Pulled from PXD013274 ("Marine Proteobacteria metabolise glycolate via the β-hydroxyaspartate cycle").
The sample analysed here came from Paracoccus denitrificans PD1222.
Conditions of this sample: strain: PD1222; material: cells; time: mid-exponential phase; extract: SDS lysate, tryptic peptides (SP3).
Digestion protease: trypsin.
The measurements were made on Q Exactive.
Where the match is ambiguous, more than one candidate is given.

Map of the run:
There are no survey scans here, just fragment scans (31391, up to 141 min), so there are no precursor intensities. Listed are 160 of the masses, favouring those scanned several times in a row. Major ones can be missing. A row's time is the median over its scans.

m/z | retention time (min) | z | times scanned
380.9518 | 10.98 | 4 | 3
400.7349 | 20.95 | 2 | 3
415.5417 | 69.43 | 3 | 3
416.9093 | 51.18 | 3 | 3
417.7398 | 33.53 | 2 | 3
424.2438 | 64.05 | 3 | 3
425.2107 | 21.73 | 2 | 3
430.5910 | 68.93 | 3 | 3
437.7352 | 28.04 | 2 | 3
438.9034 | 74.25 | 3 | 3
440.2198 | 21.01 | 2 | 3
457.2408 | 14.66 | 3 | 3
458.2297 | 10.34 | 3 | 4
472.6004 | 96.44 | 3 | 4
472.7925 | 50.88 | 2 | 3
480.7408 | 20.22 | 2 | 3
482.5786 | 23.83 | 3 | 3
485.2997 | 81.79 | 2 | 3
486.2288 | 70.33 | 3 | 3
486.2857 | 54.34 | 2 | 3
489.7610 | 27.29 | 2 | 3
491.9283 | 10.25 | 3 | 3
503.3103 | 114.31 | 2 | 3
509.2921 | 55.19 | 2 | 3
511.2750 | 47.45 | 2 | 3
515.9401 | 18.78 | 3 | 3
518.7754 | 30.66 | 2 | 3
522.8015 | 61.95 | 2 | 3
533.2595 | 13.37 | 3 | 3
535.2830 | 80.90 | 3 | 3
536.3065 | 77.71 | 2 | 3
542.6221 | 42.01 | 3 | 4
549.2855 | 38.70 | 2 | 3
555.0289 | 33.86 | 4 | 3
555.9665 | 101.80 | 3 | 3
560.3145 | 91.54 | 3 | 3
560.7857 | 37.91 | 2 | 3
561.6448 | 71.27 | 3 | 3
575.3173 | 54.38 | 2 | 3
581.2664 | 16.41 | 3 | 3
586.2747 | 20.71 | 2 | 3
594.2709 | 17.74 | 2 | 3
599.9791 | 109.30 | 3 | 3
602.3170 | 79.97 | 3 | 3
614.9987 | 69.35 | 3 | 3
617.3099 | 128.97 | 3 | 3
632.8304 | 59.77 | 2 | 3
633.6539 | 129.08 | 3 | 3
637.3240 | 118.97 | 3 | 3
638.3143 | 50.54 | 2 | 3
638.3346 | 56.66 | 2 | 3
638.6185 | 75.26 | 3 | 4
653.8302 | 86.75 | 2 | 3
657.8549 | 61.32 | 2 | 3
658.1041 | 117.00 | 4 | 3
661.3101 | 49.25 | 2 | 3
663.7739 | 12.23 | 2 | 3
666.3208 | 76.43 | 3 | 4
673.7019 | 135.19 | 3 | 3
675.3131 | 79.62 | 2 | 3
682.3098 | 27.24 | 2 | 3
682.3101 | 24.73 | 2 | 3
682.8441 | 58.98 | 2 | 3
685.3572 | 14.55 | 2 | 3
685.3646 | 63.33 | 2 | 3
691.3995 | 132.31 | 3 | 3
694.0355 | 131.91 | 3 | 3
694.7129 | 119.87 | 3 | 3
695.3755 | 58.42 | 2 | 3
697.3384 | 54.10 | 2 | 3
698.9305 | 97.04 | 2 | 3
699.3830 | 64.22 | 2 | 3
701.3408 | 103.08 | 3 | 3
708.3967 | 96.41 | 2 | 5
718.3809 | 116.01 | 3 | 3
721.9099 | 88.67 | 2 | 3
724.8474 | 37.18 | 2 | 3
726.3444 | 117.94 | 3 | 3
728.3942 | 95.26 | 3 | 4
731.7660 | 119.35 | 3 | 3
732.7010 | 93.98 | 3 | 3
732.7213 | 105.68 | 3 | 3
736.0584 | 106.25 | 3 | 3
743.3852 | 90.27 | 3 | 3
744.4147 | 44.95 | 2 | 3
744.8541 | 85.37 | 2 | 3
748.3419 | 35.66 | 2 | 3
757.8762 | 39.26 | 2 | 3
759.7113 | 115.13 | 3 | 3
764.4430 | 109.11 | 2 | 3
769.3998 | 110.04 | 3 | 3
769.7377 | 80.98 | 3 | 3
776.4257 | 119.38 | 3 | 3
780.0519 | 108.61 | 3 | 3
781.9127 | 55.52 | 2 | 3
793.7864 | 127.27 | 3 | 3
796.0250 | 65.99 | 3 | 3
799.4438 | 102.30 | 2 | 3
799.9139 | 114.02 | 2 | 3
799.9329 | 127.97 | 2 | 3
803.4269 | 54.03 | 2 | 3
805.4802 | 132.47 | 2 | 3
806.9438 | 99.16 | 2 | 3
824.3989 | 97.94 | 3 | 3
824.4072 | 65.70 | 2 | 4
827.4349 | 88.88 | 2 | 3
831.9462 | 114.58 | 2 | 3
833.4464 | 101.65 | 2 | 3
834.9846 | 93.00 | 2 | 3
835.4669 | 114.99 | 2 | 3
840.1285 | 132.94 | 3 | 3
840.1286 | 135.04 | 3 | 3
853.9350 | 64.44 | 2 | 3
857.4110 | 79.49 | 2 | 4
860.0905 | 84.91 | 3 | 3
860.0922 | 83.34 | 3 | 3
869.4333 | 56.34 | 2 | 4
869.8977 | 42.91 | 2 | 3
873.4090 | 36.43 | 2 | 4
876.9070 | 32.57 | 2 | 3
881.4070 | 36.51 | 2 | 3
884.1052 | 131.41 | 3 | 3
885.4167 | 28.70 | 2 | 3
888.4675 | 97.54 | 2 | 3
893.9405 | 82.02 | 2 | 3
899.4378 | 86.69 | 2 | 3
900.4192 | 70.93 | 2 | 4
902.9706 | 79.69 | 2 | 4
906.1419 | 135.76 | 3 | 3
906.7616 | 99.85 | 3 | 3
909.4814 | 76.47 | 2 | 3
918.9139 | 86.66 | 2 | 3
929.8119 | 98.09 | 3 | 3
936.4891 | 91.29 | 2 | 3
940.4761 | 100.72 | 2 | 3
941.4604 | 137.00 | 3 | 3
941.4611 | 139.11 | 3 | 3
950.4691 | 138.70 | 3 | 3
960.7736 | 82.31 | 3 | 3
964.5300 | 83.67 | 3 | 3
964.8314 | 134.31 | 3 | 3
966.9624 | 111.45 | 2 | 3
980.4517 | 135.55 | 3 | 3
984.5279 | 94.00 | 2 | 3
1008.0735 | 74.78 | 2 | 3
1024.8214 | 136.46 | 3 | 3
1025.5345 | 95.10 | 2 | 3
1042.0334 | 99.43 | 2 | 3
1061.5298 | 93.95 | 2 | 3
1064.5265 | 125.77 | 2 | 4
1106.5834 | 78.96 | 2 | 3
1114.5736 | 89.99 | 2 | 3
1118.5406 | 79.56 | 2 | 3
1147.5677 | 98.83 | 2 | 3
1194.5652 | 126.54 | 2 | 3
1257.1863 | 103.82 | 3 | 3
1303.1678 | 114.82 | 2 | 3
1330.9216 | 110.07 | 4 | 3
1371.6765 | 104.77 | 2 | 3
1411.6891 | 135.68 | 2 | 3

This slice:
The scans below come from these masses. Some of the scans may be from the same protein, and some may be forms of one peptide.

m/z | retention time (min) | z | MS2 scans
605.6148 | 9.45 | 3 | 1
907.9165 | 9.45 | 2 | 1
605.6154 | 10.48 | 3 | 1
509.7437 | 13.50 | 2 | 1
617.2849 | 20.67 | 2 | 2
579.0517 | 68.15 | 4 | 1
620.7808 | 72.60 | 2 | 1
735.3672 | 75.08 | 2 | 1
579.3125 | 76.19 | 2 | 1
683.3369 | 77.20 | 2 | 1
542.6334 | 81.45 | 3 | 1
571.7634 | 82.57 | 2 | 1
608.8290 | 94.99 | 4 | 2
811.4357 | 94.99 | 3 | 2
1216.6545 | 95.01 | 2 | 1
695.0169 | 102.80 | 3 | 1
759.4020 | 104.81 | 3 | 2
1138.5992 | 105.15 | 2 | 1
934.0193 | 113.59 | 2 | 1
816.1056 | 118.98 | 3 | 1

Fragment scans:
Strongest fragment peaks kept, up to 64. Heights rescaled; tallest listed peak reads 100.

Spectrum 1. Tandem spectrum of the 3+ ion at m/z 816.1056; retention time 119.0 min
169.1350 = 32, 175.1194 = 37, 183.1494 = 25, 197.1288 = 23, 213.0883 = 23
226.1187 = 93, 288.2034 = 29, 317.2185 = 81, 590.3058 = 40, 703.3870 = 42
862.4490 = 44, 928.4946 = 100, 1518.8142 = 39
Top candidate: GPAPQNLHIPVAEFLDDTTIKLG (0.60)
Source protein: Ubiquinol-cytochrome c reductase iron-sulfur subunit (petA, P05417), if the peptide is right
Identified fragments:
  169.1350 PV-CO internal
  197.1288 PV internal
  226.1187 b3
  317.2185 y3
  590.3058 PQNLH internal
  703.3870 PQNLHI internal
  862.4490 y8
  928.4946 b9
  1518.8142 y14

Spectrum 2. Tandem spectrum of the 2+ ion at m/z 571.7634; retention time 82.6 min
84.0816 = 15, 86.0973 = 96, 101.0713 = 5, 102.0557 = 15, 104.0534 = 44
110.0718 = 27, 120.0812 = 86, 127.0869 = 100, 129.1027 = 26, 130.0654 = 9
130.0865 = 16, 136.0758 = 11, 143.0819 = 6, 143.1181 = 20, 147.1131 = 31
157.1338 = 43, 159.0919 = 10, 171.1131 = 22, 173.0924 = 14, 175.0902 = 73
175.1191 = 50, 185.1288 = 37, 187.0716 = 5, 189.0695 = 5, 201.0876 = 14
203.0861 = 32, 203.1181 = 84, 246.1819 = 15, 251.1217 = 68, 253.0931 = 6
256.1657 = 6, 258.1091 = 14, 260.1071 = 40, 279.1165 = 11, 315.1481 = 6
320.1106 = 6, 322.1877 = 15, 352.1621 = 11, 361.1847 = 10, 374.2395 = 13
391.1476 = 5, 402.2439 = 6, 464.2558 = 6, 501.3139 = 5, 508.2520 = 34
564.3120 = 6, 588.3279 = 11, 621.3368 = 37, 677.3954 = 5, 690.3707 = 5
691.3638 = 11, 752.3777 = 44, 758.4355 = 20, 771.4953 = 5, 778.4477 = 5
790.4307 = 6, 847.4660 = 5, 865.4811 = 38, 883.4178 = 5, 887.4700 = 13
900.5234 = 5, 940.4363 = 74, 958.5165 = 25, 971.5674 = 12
Top candidate: AMGMMLFADR (0.99)
Source protein: Enoyl-CoA hydratase (Pden_3979, A1B951)
Identified fragments:
  86.0973 immonium L/I
  104.0534 immonium M
  120.0812 immonium F
  175.0902 a2
  175.1191 y1
  187.0716 AD internal
  189.0695 MG internal
  203.0861 b2
  260.1071 b3
  320.1106 MGM internal
  361.1847 y3
  391.1476 b4
  508.2520 y4
  621.3368 y5
  752.3777 y6
  883.4178 y7
  940.4363 y8
Further peaks fit a co-eluting peptide: ALAEGLWNLR (2+), giving b2 185.1288, b3 256.1657, y3 402.2439, y4 588.3279, y6 758.4355, y7 887.4700, y8 958.5165

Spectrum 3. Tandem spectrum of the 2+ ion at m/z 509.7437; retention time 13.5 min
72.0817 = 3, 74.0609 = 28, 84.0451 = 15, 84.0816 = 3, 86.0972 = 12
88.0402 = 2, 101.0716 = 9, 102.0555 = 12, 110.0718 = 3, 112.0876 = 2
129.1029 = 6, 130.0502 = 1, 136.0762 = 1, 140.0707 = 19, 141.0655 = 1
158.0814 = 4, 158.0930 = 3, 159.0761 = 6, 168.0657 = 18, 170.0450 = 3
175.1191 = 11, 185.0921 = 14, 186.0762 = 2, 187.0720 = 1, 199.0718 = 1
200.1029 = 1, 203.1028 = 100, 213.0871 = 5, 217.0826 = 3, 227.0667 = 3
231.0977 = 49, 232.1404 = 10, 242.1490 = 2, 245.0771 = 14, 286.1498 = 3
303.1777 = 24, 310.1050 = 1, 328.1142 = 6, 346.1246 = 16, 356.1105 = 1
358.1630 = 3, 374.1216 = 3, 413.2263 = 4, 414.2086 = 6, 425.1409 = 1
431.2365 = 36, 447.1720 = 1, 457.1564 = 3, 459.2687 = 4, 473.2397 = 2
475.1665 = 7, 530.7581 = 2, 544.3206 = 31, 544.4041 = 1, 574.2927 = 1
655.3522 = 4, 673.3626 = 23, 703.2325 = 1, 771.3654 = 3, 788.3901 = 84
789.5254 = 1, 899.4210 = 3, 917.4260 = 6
Top candidate: TEDEIQAGR (0.99)
Source protein: Ubiquinol-cytochrome c reductase iron-sulfur subunit (petA, P05417)
Identified fragments:
  74.0609 a1
  84.0451 immonium E-H2O
  86.0972 immonium L/I
  88.0402 immonium D
  101.0716 immonium Q
  102.0555 immonium E
  112.0876 immonium R-NH3
  158.0930 y1-NH3
  175.1191 y1
  200.1029 QA internal
  203.1028 a2
  213.0871 b2-H2O
  217.0826 ED-CO internal
  227.0667 ED-H2O internal
  231.0977 b2
  232.1404 y2
  242.1490 IQ internal
  245.0771 ED internal
  286.1498 y3-NH3
  303.1777 y3
  328.1142 b3-H2O
  346.1246 b3
  356.1105 EDE-H2O internal
  358.1630 DEI internal
  374.1216 EDE internal
  413.2263 y4-H2O
  414.2086 y4-NH3
  431.2365 y4
  447.1720 a4
  457.1564 b4-H2O
  475.1665 b4
  544.3206 y5
  655.3522 y6-H2O
  673.3626 y6
  771.3654 y7-NH3
  788.3901 y7
  899.4210 y8-H2O
  917.4260 y8

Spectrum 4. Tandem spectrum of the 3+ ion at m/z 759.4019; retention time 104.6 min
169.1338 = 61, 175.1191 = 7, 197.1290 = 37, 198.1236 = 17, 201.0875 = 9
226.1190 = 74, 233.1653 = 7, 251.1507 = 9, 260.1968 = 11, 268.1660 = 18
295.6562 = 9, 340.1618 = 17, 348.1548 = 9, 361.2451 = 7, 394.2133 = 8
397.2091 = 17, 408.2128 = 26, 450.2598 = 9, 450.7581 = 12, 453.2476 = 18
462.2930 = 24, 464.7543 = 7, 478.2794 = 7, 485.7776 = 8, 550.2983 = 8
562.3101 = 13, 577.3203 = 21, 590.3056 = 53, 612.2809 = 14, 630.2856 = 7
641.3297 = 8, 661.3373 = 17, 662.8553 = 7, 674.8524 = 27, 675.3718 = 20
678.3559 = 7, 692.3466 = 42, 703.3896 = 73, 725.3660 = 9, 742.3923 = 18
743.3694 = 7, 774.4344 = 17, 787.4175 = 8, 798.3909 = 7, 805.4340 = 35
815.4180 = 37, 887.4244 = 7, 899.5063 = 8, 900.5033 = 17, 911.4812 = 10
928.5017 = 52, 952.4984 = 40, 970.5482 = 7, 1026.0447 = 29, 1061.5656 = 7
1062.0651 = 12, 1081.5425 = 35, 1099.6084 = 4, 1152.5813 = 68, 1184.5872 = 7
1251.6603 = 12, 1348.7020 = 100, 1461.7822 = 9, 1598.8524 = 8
Top candidate: GPAPQNLHIPVAEFLDDTTIK (0.99)
Source protein: Ubiquinol-cytochrome c reductase iron-sulfur subunit (petA, P05417)
Identified fragments:
  169.1338 PV-CO internal
  197.1290 PV internal
  198.1236 a3
  201.0875 AE internal
  226.1190 b3
  251.1507 LH internal
  260.1968 y2
  268.1660 PVA internal
  340.1618 PQN internal
  348.1548 AEF internal
  361.2451 y3
  394.2133 y7-H2O^2
  397.2091 PVAE internal
  408.2128 b8^2
  453.2476 PQNL internal
  462.2930 y4
  464.7543 b9^2
  478.2794 NLHI internal
  577.3203 y5
  590.3056 PQNLH internal
  661.3373 b7-NH3
  662.8553 b13^2
  674.8524 y12^2
  678.3559 b7
  692.3466 y6
  703.3896 PQNLHI internal
  787.4175 y7-H2O
  798.3909 b8-NH3
  805.4340 y7
  815.4180 b8
  900.5033 a9
  911.4812 b9-NH3
  928.5017 b9
  952.4984 y8
  1026.0447 y18^2
  1061.5656 y19^2
  1062.0651 y19^2 isotope
  1081.5425 y9
  1152.5813 y10
  1251.6603 y11
  1348.7020 y12
  1461.7822 y13
  1598.8524 y14

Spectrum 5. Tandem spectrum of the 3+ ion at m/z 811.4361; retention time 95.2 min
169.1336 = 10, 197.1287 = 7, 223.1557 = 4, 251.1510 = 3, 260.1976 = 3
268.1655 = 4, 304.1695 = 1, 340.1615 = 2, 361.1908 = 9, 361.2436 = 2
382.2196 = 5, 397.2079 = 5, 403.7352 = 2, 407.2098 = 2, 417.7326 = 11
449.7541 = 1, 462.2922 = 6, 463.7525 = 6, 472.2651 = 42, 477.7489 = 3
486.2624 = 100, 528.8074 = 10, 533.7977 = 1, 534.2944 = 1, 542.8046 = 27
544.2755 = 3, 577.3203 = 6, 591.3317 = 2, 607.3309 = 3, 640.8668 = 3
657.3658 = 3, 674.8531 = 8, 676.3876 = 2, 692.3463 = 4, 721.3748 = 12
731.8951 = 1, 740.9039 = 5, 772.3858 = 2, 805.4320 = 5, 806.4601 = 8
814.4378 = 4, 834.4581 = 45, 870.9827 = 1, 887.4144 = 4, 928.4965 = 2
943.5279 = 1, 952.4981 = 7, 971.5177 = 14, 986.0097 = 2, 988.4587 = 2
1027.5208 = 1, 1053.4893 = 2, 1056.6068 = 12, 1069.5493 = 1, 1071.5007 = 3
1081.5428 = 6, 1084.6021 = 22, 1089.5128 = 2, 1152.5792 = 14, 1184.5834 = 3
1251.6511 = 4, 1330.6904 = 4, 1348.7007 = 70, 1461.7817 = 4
Relative to scan 4, this peptide measures about 156.10 Da heavier. The peaks in common include that scan's y7, y8, y9, y10, y11, y12, y12^2 and y13. Moved by the same mass, divided by the ion's charge: scan 4's b3 to 382.2196 (b4 here), b7 to 834.4581 (b8 here), b8 to 971.5177 (b9 here), b8^2 to 486.2624 (b9^2 here), b9 to 1084.6021 (b10 here).
Top candidate: RGPAPQNLHIPVAEFLDDTTIK (0.99)
Source protein: Ubiquinol-cytochrome c reductase iron-sulfur subunit (petA, P05417)
Identified fragments:
  169.1336 PV-CO internal
  197.1287 PV internal
  223.1557 LH-CO internal
  251.1510 LH internal
  260.1976 y2
  268.1655 PVA internal
  304.1695 b6^2
  340.1615 PQN internal
  361.1908 b7^2
  361.2436 y3
  382.2196 b4
  397.2079 PVAE internal
  417.7326 b8^2
  462.2922 y4
  477.7489 b9-NH3^2
  486.2624 b9^2
  533.7977 b10-H2O^2
  534.2944 b10-NH3^2
  542.8046 b10^2
  544.2755 PVAEF internal
  577.3203 y5
  591.3317 b11^2
  607.3309 b6
  640.8668 b12^2
  657.3658 PVAEFL internal
  674.8531 y12^2
  676.3876 b13^2
  692.3463 y6
  721.3748 b7
  731.8951 b14-H2O^2
  740.9039 b14^2
  805.4320 y7
  806.4601 a8
  814.4378 b15^2
  834.4581 b8
  870.9827 b16^2
  928.4965 b17^2
  943.5279 a9
  952.4981 y8
  971.5177 b9
  986.0097 b18^2
  1027.5208 b19-H2O^2
  1056.6068 a10
  1081.5428 y9
  1084.6021 b10
  1152.5792 y10
  1251.6511 y11
  1330.6904 y12-H2O
  1348.7007 y12
  1461.7817 y13

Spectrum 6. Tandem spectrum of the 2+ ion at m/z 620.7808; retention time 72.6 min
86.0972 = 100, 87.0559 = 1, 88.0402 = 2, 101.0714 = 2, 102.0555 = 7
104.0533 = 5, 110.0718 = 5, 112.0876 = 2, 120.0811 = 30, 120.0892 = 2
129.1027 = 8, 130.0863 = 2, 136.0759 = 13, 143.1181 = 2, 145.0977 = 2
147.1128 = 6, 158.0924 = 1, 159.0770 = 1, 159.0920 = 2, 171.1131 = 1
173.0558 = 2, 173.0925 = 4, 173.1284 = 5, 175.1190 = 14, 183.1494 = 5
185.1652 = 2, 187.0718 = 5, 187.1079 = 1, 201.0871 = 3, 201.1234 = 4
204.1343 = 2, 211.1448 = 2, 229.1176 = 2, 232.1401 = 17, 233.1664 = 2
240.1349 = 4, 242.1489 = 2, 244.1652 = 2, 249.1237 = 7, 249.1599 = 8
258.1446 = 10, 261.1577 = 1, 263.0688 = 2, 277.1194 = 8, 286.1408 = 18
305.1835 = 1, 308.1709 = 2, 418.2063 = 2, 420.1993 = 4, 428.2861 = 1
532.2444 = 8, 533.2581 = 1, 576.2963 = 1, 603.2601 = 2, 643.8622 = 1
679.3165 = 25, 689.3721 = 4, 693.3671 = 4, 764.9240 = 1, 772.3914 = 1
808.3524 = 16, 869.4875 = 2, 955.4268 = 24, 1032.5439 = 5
Top candidate: DGIFEFNADGR (0.99)
Source protein: Uncharacterized protein (Pden_3391, A1B7H0)
Identified fragments:
  86.0972 immonium L/I
  87.0559 immonium N
  88.0402 a1
  102.0555 immonium E
  112.0876 immonium R-NH3
  120.0811 immonium F
  143.1181 GI-CO internal
  158.0924 y1-NH3
  159.0770 AD-CO internal
  171.1131 GI internal
  173.0558 b2
  175.1190 y1
  187.0718 AD internal
  232.1401 y2
  233.1664 IF-CO internal
  249.1237 FE-CO internal
  258.1446 a3
  261.1577 IF internal
  277.1194 FE internal
  286.1408 b3
  418.2063 y4
  532.2444 y5
  679.3165 y6
  808.3524 y7
  955.4268 y8

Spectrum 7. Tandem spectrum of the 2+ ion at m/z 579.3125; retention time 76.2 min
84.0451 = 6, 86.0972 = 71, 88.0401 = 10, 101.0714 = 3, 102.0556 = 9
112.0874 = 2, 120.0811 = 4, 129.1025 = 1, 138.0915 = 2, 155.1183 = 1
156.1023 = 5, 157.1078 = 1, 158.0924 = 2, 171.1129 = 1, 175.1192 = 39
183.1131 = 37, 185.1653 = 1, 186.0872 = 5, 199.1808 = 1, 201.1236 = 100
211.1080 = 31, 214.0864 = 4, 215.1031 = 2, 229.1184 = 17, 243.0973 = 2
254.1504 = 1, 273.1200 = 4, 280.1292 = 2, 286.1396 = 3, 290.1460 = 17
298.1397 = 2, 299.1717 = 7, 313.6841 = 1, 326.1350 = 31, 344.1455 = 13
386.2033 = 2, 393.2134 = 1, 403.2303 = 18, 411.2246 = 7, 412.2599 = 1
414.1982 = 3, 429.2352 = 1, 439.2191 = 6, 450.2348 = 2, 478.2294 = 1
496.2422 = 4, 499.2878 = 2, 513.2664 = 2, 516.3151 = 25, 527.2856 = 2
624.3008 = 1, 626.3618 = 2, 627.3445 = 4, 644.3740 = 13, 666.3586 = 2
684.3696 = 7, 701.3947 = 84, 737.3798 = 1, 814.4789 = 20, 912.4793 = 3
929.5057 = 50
Top candidate: EVDLGQLIDR (0.99)
Source protein: Ubiquinol-cytochrome c reductase iron-sulfur subunit (petA, P05417)
Identified fragments:
  84.0451 immonium E-H2O
  86.0972 immonium L/I
  88.0401 immonium D
  101.0714 immonium Q
  102.0556 a1
  112.0874 immonium R-NH3
  157.1078 y1-H2O
  158.0924 y1-NH3
  171.1129 LG internal
  175.1192 y1
  186.0872 GQ internal
  201.1236 a2
  211.1080 b2-H2O
  215.1031 VD internal
  229.1184 b2
  273.1200 y2-NH3
  286.1396 DLG internal
  290.1460 y2
  299.1717 LGQ internal
  313.6841 y5-H2O^2
  326.1350 b3-H2O
  344.1455 b3
  386.2033 y3-NH3
  403.2303 y3
  414.1982 DLGQ internal
  439.2191 b4-H2O
  496.2422 b5-H2O
  499.2878 y4-NH3
  516.3151 y4
  624.3008 b6-H2O
  626.3618 y5-H2O
  627.3445 y5-NH3
  644.3740 y5
  684.3696 y6-NH3
  701.3947 y6
  737.3798 b7-H2O
  814.4789 y7
  912.4793 y8-NH3
  929.5057 y8

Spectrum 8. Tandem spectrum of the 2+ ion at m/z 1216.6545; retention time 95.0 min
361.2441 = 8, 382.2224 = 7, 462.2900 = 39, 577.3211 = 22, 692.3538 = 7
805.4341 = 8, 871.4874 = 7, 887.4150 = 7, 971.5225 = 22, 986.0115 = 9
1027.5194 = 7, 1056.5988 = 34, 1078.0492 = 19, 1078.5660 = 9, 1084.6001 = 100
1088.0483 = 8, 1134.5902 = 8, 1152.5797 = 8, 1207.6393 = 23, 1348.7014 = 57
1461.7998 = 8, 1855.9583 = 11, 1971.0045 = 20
The same neutral mass as scan 5, at another charge and at about the same time. Shared peaks include that scan's y3, y4, y5, y6, y7, y10, y12 and y13.
Top candidate: RGPAPQNLHIPVAEFLDDTTIK (0.90)
Source protein: Ubiquinol-cytochrome c reductase iron-sulfur subunit (petA, P05417)
Identified fragments:
  361.2441 y3
  382.2224 b4
  462.2900 y4
  577.3211 y5
  692.3538 y6
  805.4341 y7
  971.5225 b9
  986.0115 b18^2
  1027.5194 b19-H2O^2
  1078.0492 b20-H2O^2
  1084.6001 b10
  1134.5902 y10-H2O
  1152.5797 y10
  1207.6393 precursor-H2O^2
  1348.7014 y12
  1461.7998 y13
  1855.9583 b17
  1971.0045 b18

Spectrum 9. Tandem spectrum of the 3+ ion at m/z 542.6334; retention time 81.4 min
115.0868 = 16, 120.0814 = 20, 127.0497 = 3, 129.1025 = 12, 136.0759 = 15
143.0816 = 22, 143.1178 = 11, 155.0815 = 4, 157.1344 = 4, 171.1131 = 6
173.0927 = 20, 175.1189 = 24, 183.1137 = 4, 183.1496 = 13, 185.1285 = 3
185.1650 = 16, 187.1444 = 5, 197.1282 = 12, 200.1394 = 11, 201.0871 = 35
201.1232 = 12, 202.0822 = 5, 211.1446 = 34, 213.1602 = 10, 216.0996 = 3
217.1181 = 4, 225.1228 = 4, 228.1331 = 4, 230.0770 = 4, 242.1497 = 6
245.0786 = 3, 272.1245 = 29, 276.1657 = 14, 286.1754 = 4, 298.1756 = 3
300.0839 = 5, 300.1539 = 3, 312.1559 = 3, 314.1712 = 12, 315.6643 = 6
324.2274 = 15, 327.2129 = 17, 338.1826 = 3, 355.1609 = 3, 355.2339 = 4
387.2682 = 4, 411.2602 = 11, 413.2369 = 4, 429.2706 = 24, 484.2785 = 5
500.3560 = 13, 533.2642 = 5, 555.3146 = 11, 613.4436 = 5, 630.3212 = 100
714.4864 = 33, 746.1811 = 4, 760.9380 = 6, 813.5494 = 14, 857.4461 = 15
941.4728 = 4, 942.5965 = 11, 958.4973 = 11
Top candidate: AEIVAALTNLPQETR (0.99)
Source protein: Enoyl-CoA hydratase (Pden_3979, A1B951)
Identified fragments:
  173.0927 a2
  175.1189 y1
  201.0871 b2
  242.1497 VAA internal
  276.1657 y2
  286.1754 a3
  314.1712 b3
  315.6643 y5^2
  355.1609 PQE internal
  355.2339 IVAA internal
  413.2369 b4
  484.2785 b5
  533.2642 y4
  555.3146 b6
  630.3212 y5
  857.4461 y7
  941.4728 y8-NH3
  958.4973 y8
Further peaks fit a co-eluting peptide: AAEVTILVLR (2+), giving b2 143.0816, b3 272.1245, y4 500.3560, y5 613.4436, y6 714.4864, y8 942.5965

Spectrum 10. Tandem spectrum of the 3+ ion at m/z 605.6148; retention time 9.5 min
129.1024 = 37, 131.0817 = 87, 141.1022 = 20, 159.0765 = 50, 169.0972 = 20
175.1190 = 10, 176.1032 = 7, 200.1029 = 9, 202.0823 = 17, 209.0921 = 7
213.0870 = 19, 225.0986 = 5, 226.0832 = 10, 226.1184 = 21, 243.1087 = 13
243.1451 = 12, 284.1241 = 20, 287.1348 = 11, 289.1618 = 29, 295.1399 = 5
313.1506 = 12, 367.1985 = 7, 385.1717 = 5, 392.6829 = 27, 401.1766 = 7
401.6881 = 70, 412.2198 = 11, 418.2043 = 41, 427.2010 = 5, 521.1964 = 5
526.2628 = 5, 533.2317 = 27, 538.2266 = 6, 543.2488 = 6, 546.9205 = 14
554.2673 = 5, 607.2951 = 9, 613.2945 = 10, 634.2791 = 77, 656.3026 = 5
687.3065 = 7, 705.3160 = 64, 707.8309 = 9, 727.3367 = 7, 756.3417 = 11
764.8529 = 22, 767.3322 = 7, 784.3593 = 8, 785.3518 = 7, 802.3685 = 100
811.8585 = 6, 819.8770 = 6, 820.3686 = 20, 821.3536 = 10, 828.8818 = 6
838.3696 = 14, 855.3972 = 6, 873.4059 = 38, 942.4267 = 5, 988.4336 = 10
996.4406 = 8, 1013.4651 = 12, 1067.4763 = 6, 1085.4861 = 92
Top candidate: SAQNSNKPDAPATDENR (0.99)
Source protein: Ubiquinol-cytochrome c reductase iron-sulfur subunit (petA, P05417)
Identified fragments:
  131.0817 a2
  141.1022 AP-CO internal
  159.0765 b2
  169.0972 AP internal
  175.1190 y1
  200.1029 AQ internal
  202.0823 NS internal
  213.0870 PD internal
  243.1087 QN internal
  243.1451 NK internal
  284.1241 PDA internal
  287.1348 b3
  289.1618 y2
  385.1717 PATD internal
  392.6829 y7-H2O^2
  401.1766 b4
  401.6881 y7^2
  412.2198 KPDA internal
  418.2043 y3
  533.2317 y4
  543.2488 y10^2
  607.2951 y11^2
  634.2791 y5
  687.3065 y6-H2O
  705.3160 y6
  707.8309 y13^2
  756.3417 y14-NH3^2
  764.8529 y14^2
  784.3593 y7-H2O
  802.3685 y7
  811.8585 b16-H2O^2
  819.8770 y15-H2O^2
  820.3686 y15-NH3^2
  828.8818 y15^2
  855.3972 y8-H2O
  873.4059 y8
  942.4267 b9
  988.4336 y9
  996.4406 b10-NH3
  1013.4651 b10
  1067.4763 y10-H2O
  1085.4861 y10

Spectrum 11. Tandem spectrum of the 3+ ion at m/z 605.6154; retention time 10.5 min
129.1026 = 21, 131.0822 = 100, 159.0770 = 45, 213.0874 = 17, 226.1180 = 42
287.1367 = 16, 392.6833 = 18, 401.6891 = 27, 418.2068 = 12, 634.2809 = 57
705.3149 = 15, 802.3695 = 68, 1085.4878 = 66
The same precursor as scan 10. The peaks in common include that scan's b2, b3, y3, y5, y6, y7, y7^2 and y10.
Top candidate: SAQNSNKPDAPATDENR (0.90)
Source protein: Ubiquinol-cytochrome c reductase iron-sulfur subunit (petA, P05417)
Identified fragments:
  131.0822 a2
  159.0770 b2
  213.0874 PD internal
  287.1367 b3
  392.6833 y7-H2O^2
  401.6891 y7^2
  418.2068 y3
  634.2809 y5
  705.3149 y6
  802.3695 y7
  1085.4878 y10

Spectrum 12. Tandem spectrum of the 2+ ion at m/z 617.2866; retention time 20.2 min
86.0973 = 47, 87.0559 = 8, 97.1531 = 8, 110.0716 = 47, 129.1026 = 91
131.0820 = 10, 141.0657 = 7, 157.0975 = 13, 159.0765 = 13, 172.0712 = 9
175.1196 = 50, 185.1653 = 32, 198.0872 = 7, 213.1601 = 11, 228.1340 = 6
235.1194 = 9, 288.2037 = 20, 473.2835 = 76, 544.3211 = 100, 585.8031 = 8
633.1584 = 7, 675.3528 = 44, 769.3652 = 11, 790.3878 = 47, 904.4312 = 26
Top candidate: ASGNNDMAGQLR (0.99)
Source protein: Enoyl-CoA hydratase (Pden_3979, A1B951)
Identified fragments:
  86.0973 immonium L/I
  87.0559 immonium N
  131.0820 a2
  141.0657 b2-H2O
  159.0765 b2
  172.0712 GN internal
  175.1196 y1
  198.0872 b3-H2O
  288.2037 y2
  473.2835 y4
  544.3211 y5
  790.3878 y7
  904.4312 y8

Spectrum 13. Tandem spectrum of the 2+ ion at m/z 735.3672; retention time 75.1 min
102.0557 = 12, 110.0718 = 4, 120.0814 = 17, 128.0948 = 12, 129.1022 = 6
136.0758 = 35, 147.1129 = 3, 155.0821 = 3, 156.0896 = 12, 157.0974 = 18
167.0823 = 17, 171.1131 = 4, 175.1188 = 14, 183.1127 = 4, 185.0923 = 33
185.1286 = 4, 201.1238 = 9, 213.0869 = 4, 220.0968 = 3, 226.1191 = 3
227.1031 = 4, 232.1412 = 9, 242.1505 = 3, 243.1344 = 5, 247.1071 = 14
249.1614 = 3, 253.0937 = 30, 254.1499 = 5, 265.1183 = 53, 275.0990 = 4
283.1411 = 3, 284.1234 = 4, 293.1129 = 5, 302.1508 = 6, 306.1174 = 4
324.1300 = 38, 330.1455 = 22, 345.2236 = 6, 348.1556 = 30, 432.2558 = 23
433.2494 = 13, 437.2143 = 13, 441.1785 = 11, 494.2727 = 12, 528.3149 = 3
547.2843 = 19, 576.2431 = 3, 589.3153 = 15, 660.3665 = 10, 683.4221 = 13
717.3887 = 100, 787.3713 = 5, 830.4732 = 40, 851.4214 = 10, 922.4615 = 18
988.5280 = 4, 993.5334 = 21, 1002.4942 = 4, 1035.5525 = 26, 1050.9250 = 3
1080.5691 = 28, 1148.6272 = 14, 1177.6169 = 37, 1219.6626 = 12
Top candidate: EYPSYIGIDSLGR (0.99)
Source protein: Uncharacterized protein (Pden_3391, A1B7H0)
Identified fragments:
  102.0557 a1
  136.0758 immonium Y
  157.0974 PS-CO internal
  167.0823 PS-H2O internal
  171.1131 IG internal
  175.1188 y1
  183.1127 SL-H2O internal
  185.0923 PS internal
  201.1238 SL internal
  232.1412 y2
  265.1183 a2
  275.0990 b2-H2O
  293.1129 b2
  330.1455 YPS-H2O internal
  345.2236 y3
  348.1556 YPS internal
  432.2558 y4
  547.2843 y5
  589.3153 y11^2
  660.3665 y6
  717.3887 y7
  830.4732 y8
  993.5334 y9
  1080.5691 y10
  1177.6169 y11

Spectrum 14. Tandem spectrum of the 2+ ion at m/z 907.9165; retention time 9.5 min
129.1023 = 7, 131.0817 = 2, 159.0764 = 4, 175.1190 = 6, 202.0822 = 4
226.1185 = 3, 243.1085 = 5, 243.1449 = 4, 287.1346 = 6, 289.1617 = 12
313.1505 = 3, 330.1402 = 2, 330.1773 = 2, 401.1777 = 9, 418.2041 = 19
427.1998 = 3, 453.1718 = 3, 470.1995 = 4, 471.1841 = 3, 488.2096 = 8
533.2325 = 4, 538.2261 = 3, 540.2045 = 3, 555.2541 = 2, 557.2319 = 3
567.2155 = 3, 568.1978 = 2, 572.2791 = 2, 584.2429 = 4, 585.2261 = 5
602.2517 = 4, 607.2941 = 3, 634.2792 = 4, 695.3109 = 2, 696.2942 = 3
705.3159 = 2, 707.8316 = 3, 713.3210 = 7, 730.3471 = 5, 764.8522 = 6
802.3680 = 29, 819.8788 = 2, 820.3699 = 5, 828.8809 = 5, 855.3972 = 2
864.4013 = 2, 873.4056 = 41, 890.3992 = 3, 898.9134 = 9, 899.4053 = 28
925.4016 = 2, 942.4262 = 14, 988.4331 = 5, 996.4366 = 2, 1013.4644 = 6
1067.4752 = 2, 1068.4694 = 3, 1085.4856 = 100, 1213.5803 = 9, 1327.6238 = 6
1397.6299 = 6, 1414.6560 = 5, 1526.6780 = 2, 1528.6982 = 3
Same neutral mass as scan 10, in a different charge state and at about the same time. The peaks in common include that scan's y7, y8, y9, y10, y11^2, y13^2, y14^2 and y15^2.
Top candidate: SAQNSNKPDAPATDENR (0.99)
Source protein: Ubiquinol-cytochrome c reductase iron-sulfur subunit (petA, P05417)
Identified fragments:
  131.0817 a2
  159.0764 b2
  175.1190 y1
  202.0822 NS internal
  243.1085 QN internal
  243.1449 NK internal
  287.1346 b3
  289.1617 y2
  330.1402 QNS internal
  330.1773 SNK internal
  401.1777 b4
  418.2041 y3
  470.1995 b5-H2O
  471.1841 b5-NH3
  488.2096 b5
  533.2325 y4
  584.2429 b6-H2O
  585.2261 b6-NH3
  602.2517 b6
  607.2941 y11^2
  634.2792 y5
  705.3159 y6
  707.8316 y13^2
  713.3210 b7-NH3
  730.3471 b7
  764.8522 y14^2
  802.3680 y7
  819.8788 y15-H2O^2
  820.3699 y15-NH3^2
  828.8809 y15^2
  855.3972 y8-H2O
  864.4013 y16^2
  873.4056 y8
  898.9134 precursor-H2O^2
  899.4053 precursor-NH3^2
  925.4016 b9-NH3
  942.4262 b9
  988.4331 y9
  996.4366 b10-NH3
  1013.4644 b10
  1067.4752 y10-H2O
  1085.4856 y10
  1213.5803 y11
  1327.6238 y12
  1397.6299 b14
  1414.6560 y13
  1526.6780 b15
  1528.6982 y14

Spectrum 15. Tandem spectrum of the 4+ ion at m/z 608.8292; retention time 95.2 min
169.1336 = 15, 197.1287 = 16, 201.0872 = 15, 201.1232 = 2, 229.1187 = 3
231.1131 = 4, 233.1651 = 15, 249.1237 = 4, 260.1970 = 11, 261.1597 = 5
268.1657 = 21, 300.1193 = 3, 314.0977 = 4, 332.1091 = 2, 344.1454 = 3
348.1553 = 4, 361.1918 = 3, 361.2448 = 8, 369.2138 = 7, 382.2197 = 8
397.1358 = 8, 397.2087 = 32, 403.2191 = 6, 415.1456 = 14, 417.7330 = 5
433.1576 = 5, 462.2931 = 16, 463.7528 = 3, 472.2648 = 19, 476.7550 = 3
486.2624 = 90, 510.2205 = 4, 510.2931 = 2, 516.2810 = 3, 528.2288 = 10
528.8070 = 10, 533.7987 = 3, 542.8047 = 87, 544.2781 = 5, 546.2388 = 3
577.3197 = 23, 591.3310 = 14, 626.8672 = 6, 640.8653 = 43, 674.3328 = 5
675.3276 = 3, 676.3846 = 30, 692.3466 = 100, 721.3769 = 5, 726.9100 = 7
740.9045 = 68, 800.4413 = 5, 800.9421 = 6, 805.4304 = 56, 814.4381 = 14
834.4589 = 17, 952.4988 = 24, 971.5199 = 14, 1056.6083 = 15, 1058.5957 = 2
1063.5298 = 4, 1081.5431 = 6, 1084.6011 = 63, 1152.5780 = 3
Same neutral mass as scan 5, in a different charge state and at about the same time. The peaks in common include that scan's y3, y4, y5, y6, y7, y8, y9 and y10.
Top candidate: RGPAPQNLHIPVAEFLDDTTIK (0.99)
Source protein: Ubiquinol-cytochrome c reductase iron-sulfur subunit (petA, P05417)
Identified fragments:
  169.1336 PV-CO internal
  197.1287 PV internal
  201.0872 AE internal
  201.1232 LD-CO internal
  229.1187 LD internal
  233.1651 FL-CO internal
  260.1970 y2
  261.1597 FL internal
  268.1657 PVA internal
  314.0977 DDT-H2O internal
  332.1091 DDT internal
  344.1454 LDD internal
  348.1553 AEF internal
  361.1918 b7^2
  361.2448 y3
  382.2197 b4
  397.2087 PVAE internal
  403.2191 y7^2
  417.7330 b8^2
  433.1576 DDTT internal
  462.2931 y4
  476.7550 y8^2
  486.2624 b9^2
  533.7987 b10-H2O^2
  542.8047 b10^2
  544.2781 PVAEF internal
  577.3197 y5
  591.3310 b11^2
  640.8653 b12^2
  674.3328 y6-H2O
  676.3846 b13^2
  692.3466 y6
  721.3769 b7
  740.9045 b14^2
  805.4304 y7
  814.4381 b15^2
  834.4589 b8
  952.4988 y8
  971.5199 b9
  1056.6083 a10
  1063.5298 y9-H2O
  1081.5431 y9
  1084.6011 b10
  1152.5780 y10

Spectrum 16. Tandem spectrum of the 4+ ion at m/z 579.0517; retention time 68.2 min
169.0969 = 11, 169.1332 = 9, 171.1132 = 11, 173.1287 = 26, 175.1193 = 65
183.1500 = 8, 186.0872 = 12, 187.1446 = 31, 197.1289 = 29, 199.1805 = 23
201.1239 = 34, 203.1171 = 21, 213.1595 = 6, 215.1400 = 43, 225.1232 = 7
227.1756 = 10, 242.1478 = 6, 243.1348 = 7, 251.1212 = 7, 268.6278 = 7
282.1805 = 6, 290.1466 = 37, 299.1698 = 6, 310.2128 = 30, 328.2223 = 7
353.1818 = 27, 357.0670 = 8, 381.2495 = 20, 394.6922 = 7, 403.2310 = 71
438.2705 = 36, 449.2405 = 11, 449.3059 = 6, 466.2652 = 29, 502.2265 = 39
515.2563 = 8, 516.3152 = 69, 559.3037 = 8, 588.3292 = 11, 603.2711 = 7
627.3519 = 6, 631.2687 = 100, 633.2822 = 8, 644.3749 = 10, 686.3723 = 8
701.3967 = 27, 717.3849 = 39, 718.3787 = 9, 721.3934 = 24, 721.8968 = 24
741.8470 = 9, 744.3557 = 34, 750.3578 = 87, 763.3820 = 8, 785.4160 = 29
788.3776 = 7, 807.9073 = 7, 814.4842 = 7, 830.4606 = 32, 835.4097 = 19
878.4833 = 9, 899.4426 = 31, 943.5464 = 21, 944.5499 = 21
Compared with scan 7, the neutral mass is about 1155.57 Da heavier. The peaks in common include that scan's y1, y2, y3, y4, y5, y6 and y7.
Top candidate: RTEDEIQAGREVDLGQLIDR (0.99)
Source protein: Ubiquinol-cytochrome c reductase iron-sulfur subunit (petA, P05417)
Identified fragments:
  171.1132 LG internal
  175.1193 y1
  186.0872 GQ internal
  199.1805 LI-CO internal
  215.1400 EI-CO internal
  225.1232 EI-H2O internal
  227.1756 LI internal
  243.1348 EI internal
  290.1466 y2
  299.1698 LGQ internal
  403.2310 y3
  502.2265 b4
  516.3152 y4
  603.2711 a5
  627.3519 y5-NH3
  631.2687 b5
  644.3749 y5
  701.3967 y6
  721.3934 y13^2
  721.8968 y13^2 isotope
  741.8470 b13-NH3^2
  744.3557 b6
  750.3578 b13^2
  785.4160 y14^2
  814.4842 y7
  835.4097 b15^2
  899.4426 b16^2

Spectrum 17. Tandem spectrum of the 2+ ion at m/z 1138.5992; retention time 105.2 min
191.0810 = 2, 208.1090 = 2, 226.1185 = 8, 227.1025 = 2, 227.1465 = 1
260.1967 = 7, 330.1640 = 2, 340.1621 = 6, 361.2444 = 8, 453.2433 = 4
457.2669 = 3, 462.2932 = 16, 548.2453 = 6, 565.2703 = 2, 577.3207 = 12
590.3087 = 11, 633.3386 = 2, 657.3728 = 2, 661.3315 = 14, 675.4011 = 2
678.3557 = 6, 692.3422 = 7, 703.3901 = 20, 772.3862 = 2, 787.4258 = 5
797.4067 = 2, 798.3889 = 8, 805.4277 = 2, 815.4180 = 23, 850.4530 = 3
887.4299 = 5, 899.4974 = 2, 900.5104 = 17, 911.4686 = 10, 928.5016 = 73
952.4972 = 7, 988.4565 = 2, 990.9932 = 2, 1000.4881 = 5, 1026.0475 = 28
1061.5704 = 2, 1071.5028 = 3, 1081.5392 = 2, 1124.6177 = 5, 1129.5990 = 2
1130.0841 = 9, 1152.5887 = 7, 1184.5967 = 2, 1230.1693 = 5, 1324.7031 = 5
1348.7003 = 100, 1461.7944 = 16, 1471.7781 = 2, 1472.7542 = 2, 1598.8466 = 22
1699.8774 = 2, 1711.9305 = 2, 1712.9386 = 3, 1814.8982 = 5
Same neutral mass as scan 4, at another charge. The peaks in common include scan 4's y8, y9, y10, y12, y13, y14, y18^2 and y19^2.
Top candidate: GPAPQNLHIPVAEFLDDTTIK (0.99)
Source protein: Ubiquinol-cytochrome c reductase iron-sulfur subunit (petA, P05417)
Identified fragments:
  208.1090 b3-H2O
  226.1185 b3
  260.1967 y2
  340.1621 PQN internal
  361.2444 y3
  453.2433 PQNL internal
  462.2932 y4
  548.2453 b6-NH3
  565.2703 b6
  577.3207 y5
  590.3087 PQNLH internal
  661.3315 b7-NH3
  678.3557 b7
  692.3422 y6
  703.3901 PQNLHI internal
  787.4258 y7-H2O
  797.4067 b8-H2O
  798.3889 b8-NH3
  805.4277 y7
  815.4180 b8
  850.4530 b16^2
  900.5104 a9
  911.4686 b9-NH3
  928.5016 b9
  952.4972 y8
  1000.4881 b19-NH3^2
  1026.0475 y18^2
  1061.5704 y19^2
  1081.5392 y9
  1124.6177 b11
  1129.5990 precursor-H2O^2
  1130.0841 precursor-NH3^2
  1152.5887 y10
  1324.7031 b13
  1348.7003 y12
  1461.7944 y13
  1471.7781 b14
  1598.8466 y14
  1699.8774 b16
  1711.9305 y15
  1712.9386 y15 isotope
  1814.8982 b17

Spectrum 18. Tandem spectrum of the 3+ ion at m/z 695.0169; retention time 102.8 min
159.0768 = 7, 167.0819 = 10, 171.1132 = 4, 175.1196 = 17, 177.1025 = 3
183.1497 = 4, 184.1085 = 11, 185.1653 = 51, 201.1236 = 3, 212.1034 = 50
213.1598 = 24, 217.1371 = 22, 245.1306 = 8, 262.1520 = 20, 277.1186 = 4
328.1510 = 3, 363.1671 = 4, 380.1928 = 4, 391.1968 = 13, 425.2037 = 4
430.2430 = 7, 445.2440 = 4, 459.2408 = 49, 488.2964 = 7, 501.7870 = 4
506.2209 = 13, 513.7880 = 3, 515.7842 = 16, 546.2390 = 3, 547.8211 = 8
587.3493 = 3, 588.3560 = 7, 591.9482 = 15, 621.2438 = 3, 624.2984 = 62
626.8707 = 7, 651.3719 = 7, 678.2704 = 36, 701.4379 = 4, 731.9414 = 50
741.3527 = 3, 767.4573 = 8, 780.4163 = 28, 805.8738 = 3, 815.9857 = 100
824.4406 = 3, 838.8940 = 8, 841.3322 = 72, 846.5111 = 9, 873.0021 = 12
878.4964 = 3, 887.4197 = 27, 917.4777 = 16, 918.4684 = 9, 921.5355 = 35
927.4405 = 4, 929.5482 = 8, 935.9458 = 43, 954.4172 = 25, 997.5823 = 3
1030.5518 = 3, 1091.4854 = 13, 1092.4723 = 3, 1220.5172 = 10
Top candidate: IVPPTELLEHLYGDDESR (0.99)
Source protein: Two component transcriptional regulator, winged helix family (Pden_1660, A1B2L3)
Identified fragments:
  175.1196 y1
  185.1653 a2
  213.1598 b2
  262.1520 y2
  328.1510 PTE internal
  380.1928 LEH internal
  391.1968 y3
  425.2037 PPTE internal
  506.2209 y4
  546.2390 y9^2
  591.9482 y15^3
  621.2438 y5
  624.2984 y16^3
  651.3719 PPTELL internal
  678.2704 y6
  780.4163 b14-H2O^2
  838.8940 y14^2
  841.3322 y7
  887.4197 y15^2
  927.4405 y16-NH3^2
  935.9458 y16^2
  954.4172 y8
  1091.4854 y9
  1220.5172 y10

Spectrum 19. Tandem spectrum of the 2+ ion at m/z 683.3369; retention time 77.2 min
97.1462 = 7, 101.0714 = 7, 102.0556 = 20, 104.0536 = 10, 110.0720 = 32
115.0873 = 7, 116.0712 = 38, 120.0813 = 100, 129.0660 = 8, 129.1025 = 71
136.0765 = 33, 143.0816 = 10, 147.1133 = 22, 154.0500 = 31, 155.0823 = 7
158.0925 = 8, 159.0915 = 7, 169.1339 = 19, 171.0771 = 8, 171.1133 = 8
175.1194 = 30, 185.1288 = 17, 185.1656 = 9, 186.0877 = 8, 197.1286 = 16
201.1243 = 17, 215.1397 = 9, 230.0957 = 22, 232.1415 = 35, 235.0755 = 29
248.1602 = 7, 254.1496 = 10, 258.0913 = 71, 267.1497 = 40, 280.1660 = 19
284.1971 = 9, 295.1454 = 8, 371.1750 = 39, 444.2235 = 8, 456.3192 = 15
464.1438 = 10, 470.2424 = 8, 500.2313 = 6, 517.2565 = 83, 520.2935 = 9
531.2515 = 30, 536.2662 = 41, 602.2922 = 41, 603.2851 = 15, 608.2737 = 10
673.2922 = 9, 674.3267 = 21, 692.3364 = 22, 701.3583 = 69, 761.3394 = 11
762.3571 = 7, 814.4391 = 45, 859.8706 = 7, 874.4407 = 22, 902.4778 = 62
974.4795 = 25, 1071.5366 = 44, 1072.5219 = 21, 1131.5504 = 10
Top candidate: FFPC[Carbamidomethyl]IVASPDGR (0.99)
Source protein: Uncharacterized protein (Pden_3391, A1B7H0)
Identified fragments:
  120.0813 immonium F
  158.0925 y1-NH3
  175.1194 y1
  232.1415 y2
  267.1497 a2
  284.1971 IVA internal
  295.1454 b2
  371.1750 PC[Carbamidomethyl]I internal
  444.2235 y4
  470.2424 PC[Carbamidomethyl]IV internal
  531.2515 y5
  536.2662 y10^2
  602.2922 y6
  674.3267 precursor-H2O^2
  701.3583 y7
  814.4391 y8
  974.4795 y9
  1071.5366 y10

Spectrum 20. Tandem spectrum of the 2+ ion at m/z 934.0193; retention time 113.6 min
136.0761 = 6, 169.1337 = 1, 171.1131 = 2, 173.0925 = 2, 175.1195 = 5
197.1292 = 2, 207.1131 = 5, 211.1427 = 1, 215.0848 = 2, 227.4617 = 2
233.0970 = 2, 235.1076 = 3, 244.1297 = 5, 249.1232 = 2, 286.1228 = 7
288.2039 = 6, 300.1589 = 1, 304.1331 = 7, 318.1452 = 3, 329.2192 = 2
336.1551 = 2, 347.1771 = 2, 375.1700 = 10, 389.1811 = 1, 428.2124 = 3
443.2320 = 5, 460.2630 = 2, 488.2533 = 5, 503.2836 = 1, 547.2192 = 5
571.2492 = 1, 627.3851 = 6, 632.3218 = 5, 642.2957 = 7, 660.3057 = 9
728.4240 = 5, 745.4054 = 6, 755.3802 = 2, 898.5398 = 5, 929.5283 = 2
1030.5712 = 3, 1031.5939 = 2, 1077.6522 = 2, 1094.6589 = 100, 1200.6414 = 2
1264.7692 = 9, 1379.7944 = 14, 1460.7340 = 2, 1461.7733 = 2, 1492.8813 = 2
Top candidate: MTAAIDGIPVAVTPLELR (0.99)
Source protein: Two component transcriptional regulator, winged helix family (Pden_1660, A1B2L3)
Identified fragments:
  169.1337 PV-CO internal
  171.1131 GI internal
  173.0925 TA internal
  175.1195 y1
  197.1292 PV internal
  211.1427 IP internal
  215.0848 b2-H2O
  233.0970 b2
  244.1297 TAA internal
  286.1228 b3-H2O
  288.2039 y2
  300.1589 AID internal
  304.1331 b3
  347.1771 a4
  375.1700 b4
  460.2630 a5
  488.2533 b5
  627.3851 y5
  642.2957 b7-H2O
  660.3057 b7
  728.4240 y6
  755.3802 b8-H2O
  898.5398 y8
  1094.6589 y10
  1264.7692 y12
  1379.7944 y13
  1492.8813 y14

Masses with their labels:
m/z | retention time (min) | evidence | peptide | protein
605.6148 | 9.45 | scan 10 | SAQNSNKPDAPATDENR | petA
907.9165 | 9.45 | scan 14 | SAQNSNKPDAPATDENR | petA
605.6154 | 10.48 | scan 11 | SAQNSNKPDAPATDENR | petA
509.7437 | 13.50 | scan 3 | TEDEIQAGR | petA
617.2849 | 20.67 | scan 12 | ASGNNDMAGQLR | Enoyl-CoA hydratase (A1B951)
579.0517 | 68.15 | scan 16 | RTEDEIQAGREVDLGQLIDR | petA
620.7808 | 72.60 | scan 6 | DGIFEFNADGR | Uncharacterized protein (A1B7H0)
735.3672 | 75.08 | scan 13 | EYPSYIGIDSLGR | Uncharacterized protein (A1B7H0)
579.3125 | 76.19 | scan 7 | EVDLGQLIDR | petA
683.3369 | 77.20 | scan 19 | FFPC[Carbamidomethyl]IVASPDGR | Uncharacterized protein (A1B7H0)
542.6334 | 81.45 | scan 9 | AEIVAALTNLPQETR | Enoyl-CoA hydratase (A1B951)
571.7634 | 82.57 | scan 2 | AMGMMLFADR | Enoyl-CoA hydratase (A1B951)
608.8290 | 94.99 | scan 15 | RGPAPQNLHIPVAEFLDDTTIK | petA
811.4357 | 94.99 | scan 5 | RGPAPQNLHIPVAEFLDDTTIK | petA
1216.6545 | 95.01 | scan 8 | RGPAPQNLHIPVAEFLDDTTIK | petA
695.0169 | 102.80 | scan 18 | IVPPTELLEHLYGDDESR | Two component transcriptional regulator, winged helix family (A1B2L3)
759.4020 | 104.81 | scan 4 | GPAPQNLHIPVAEFLDDTTIK | petA
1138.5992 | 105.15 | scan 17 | GPAPQNLHIPVAEFLDDTTIK | petA
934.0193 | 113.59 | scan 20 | MTAAIDGIPVAVTPLELR | Two component transcriptional regulator, winged helix family (A1B2L3)
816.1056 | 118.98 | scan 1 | GPAPQNLHIPVAEFLDDTTIKLG (uncertain) | petA, if the peptide is right

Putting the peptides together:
- Scans 2, 9 and 12: 3 peptides of Enoyl-CoA hydratase (Pden_3979, A1B951). These scans cover residues 34-48, 154-163 and 212-223 of its 256 residues.
- Scans 3, 4, 5, 7, 8, 10, 11, 14, 15, 16 and 17: 6 peptides of Ubiquinol-cytochrome c reductase iron-sulfur subunit (petA, P05417). These scans cover residues 81-117 and 167-188 of its 190 residues. Scan 1 may belong here too.
- Scans 6, 13 and 19: 3 peptides of Uncharacterized protein (Pden_3391, A1B7H0). These scans cover residues 122-134, 300-310 and 321-332 of its 399 residues.
- Scans 18 and 20: 2 peptides of Two component transcriptional regulator, winged helix family (Pden_1660, A1B2L3). These scans cover residues 139-156 and 168-185 of its 227 residues.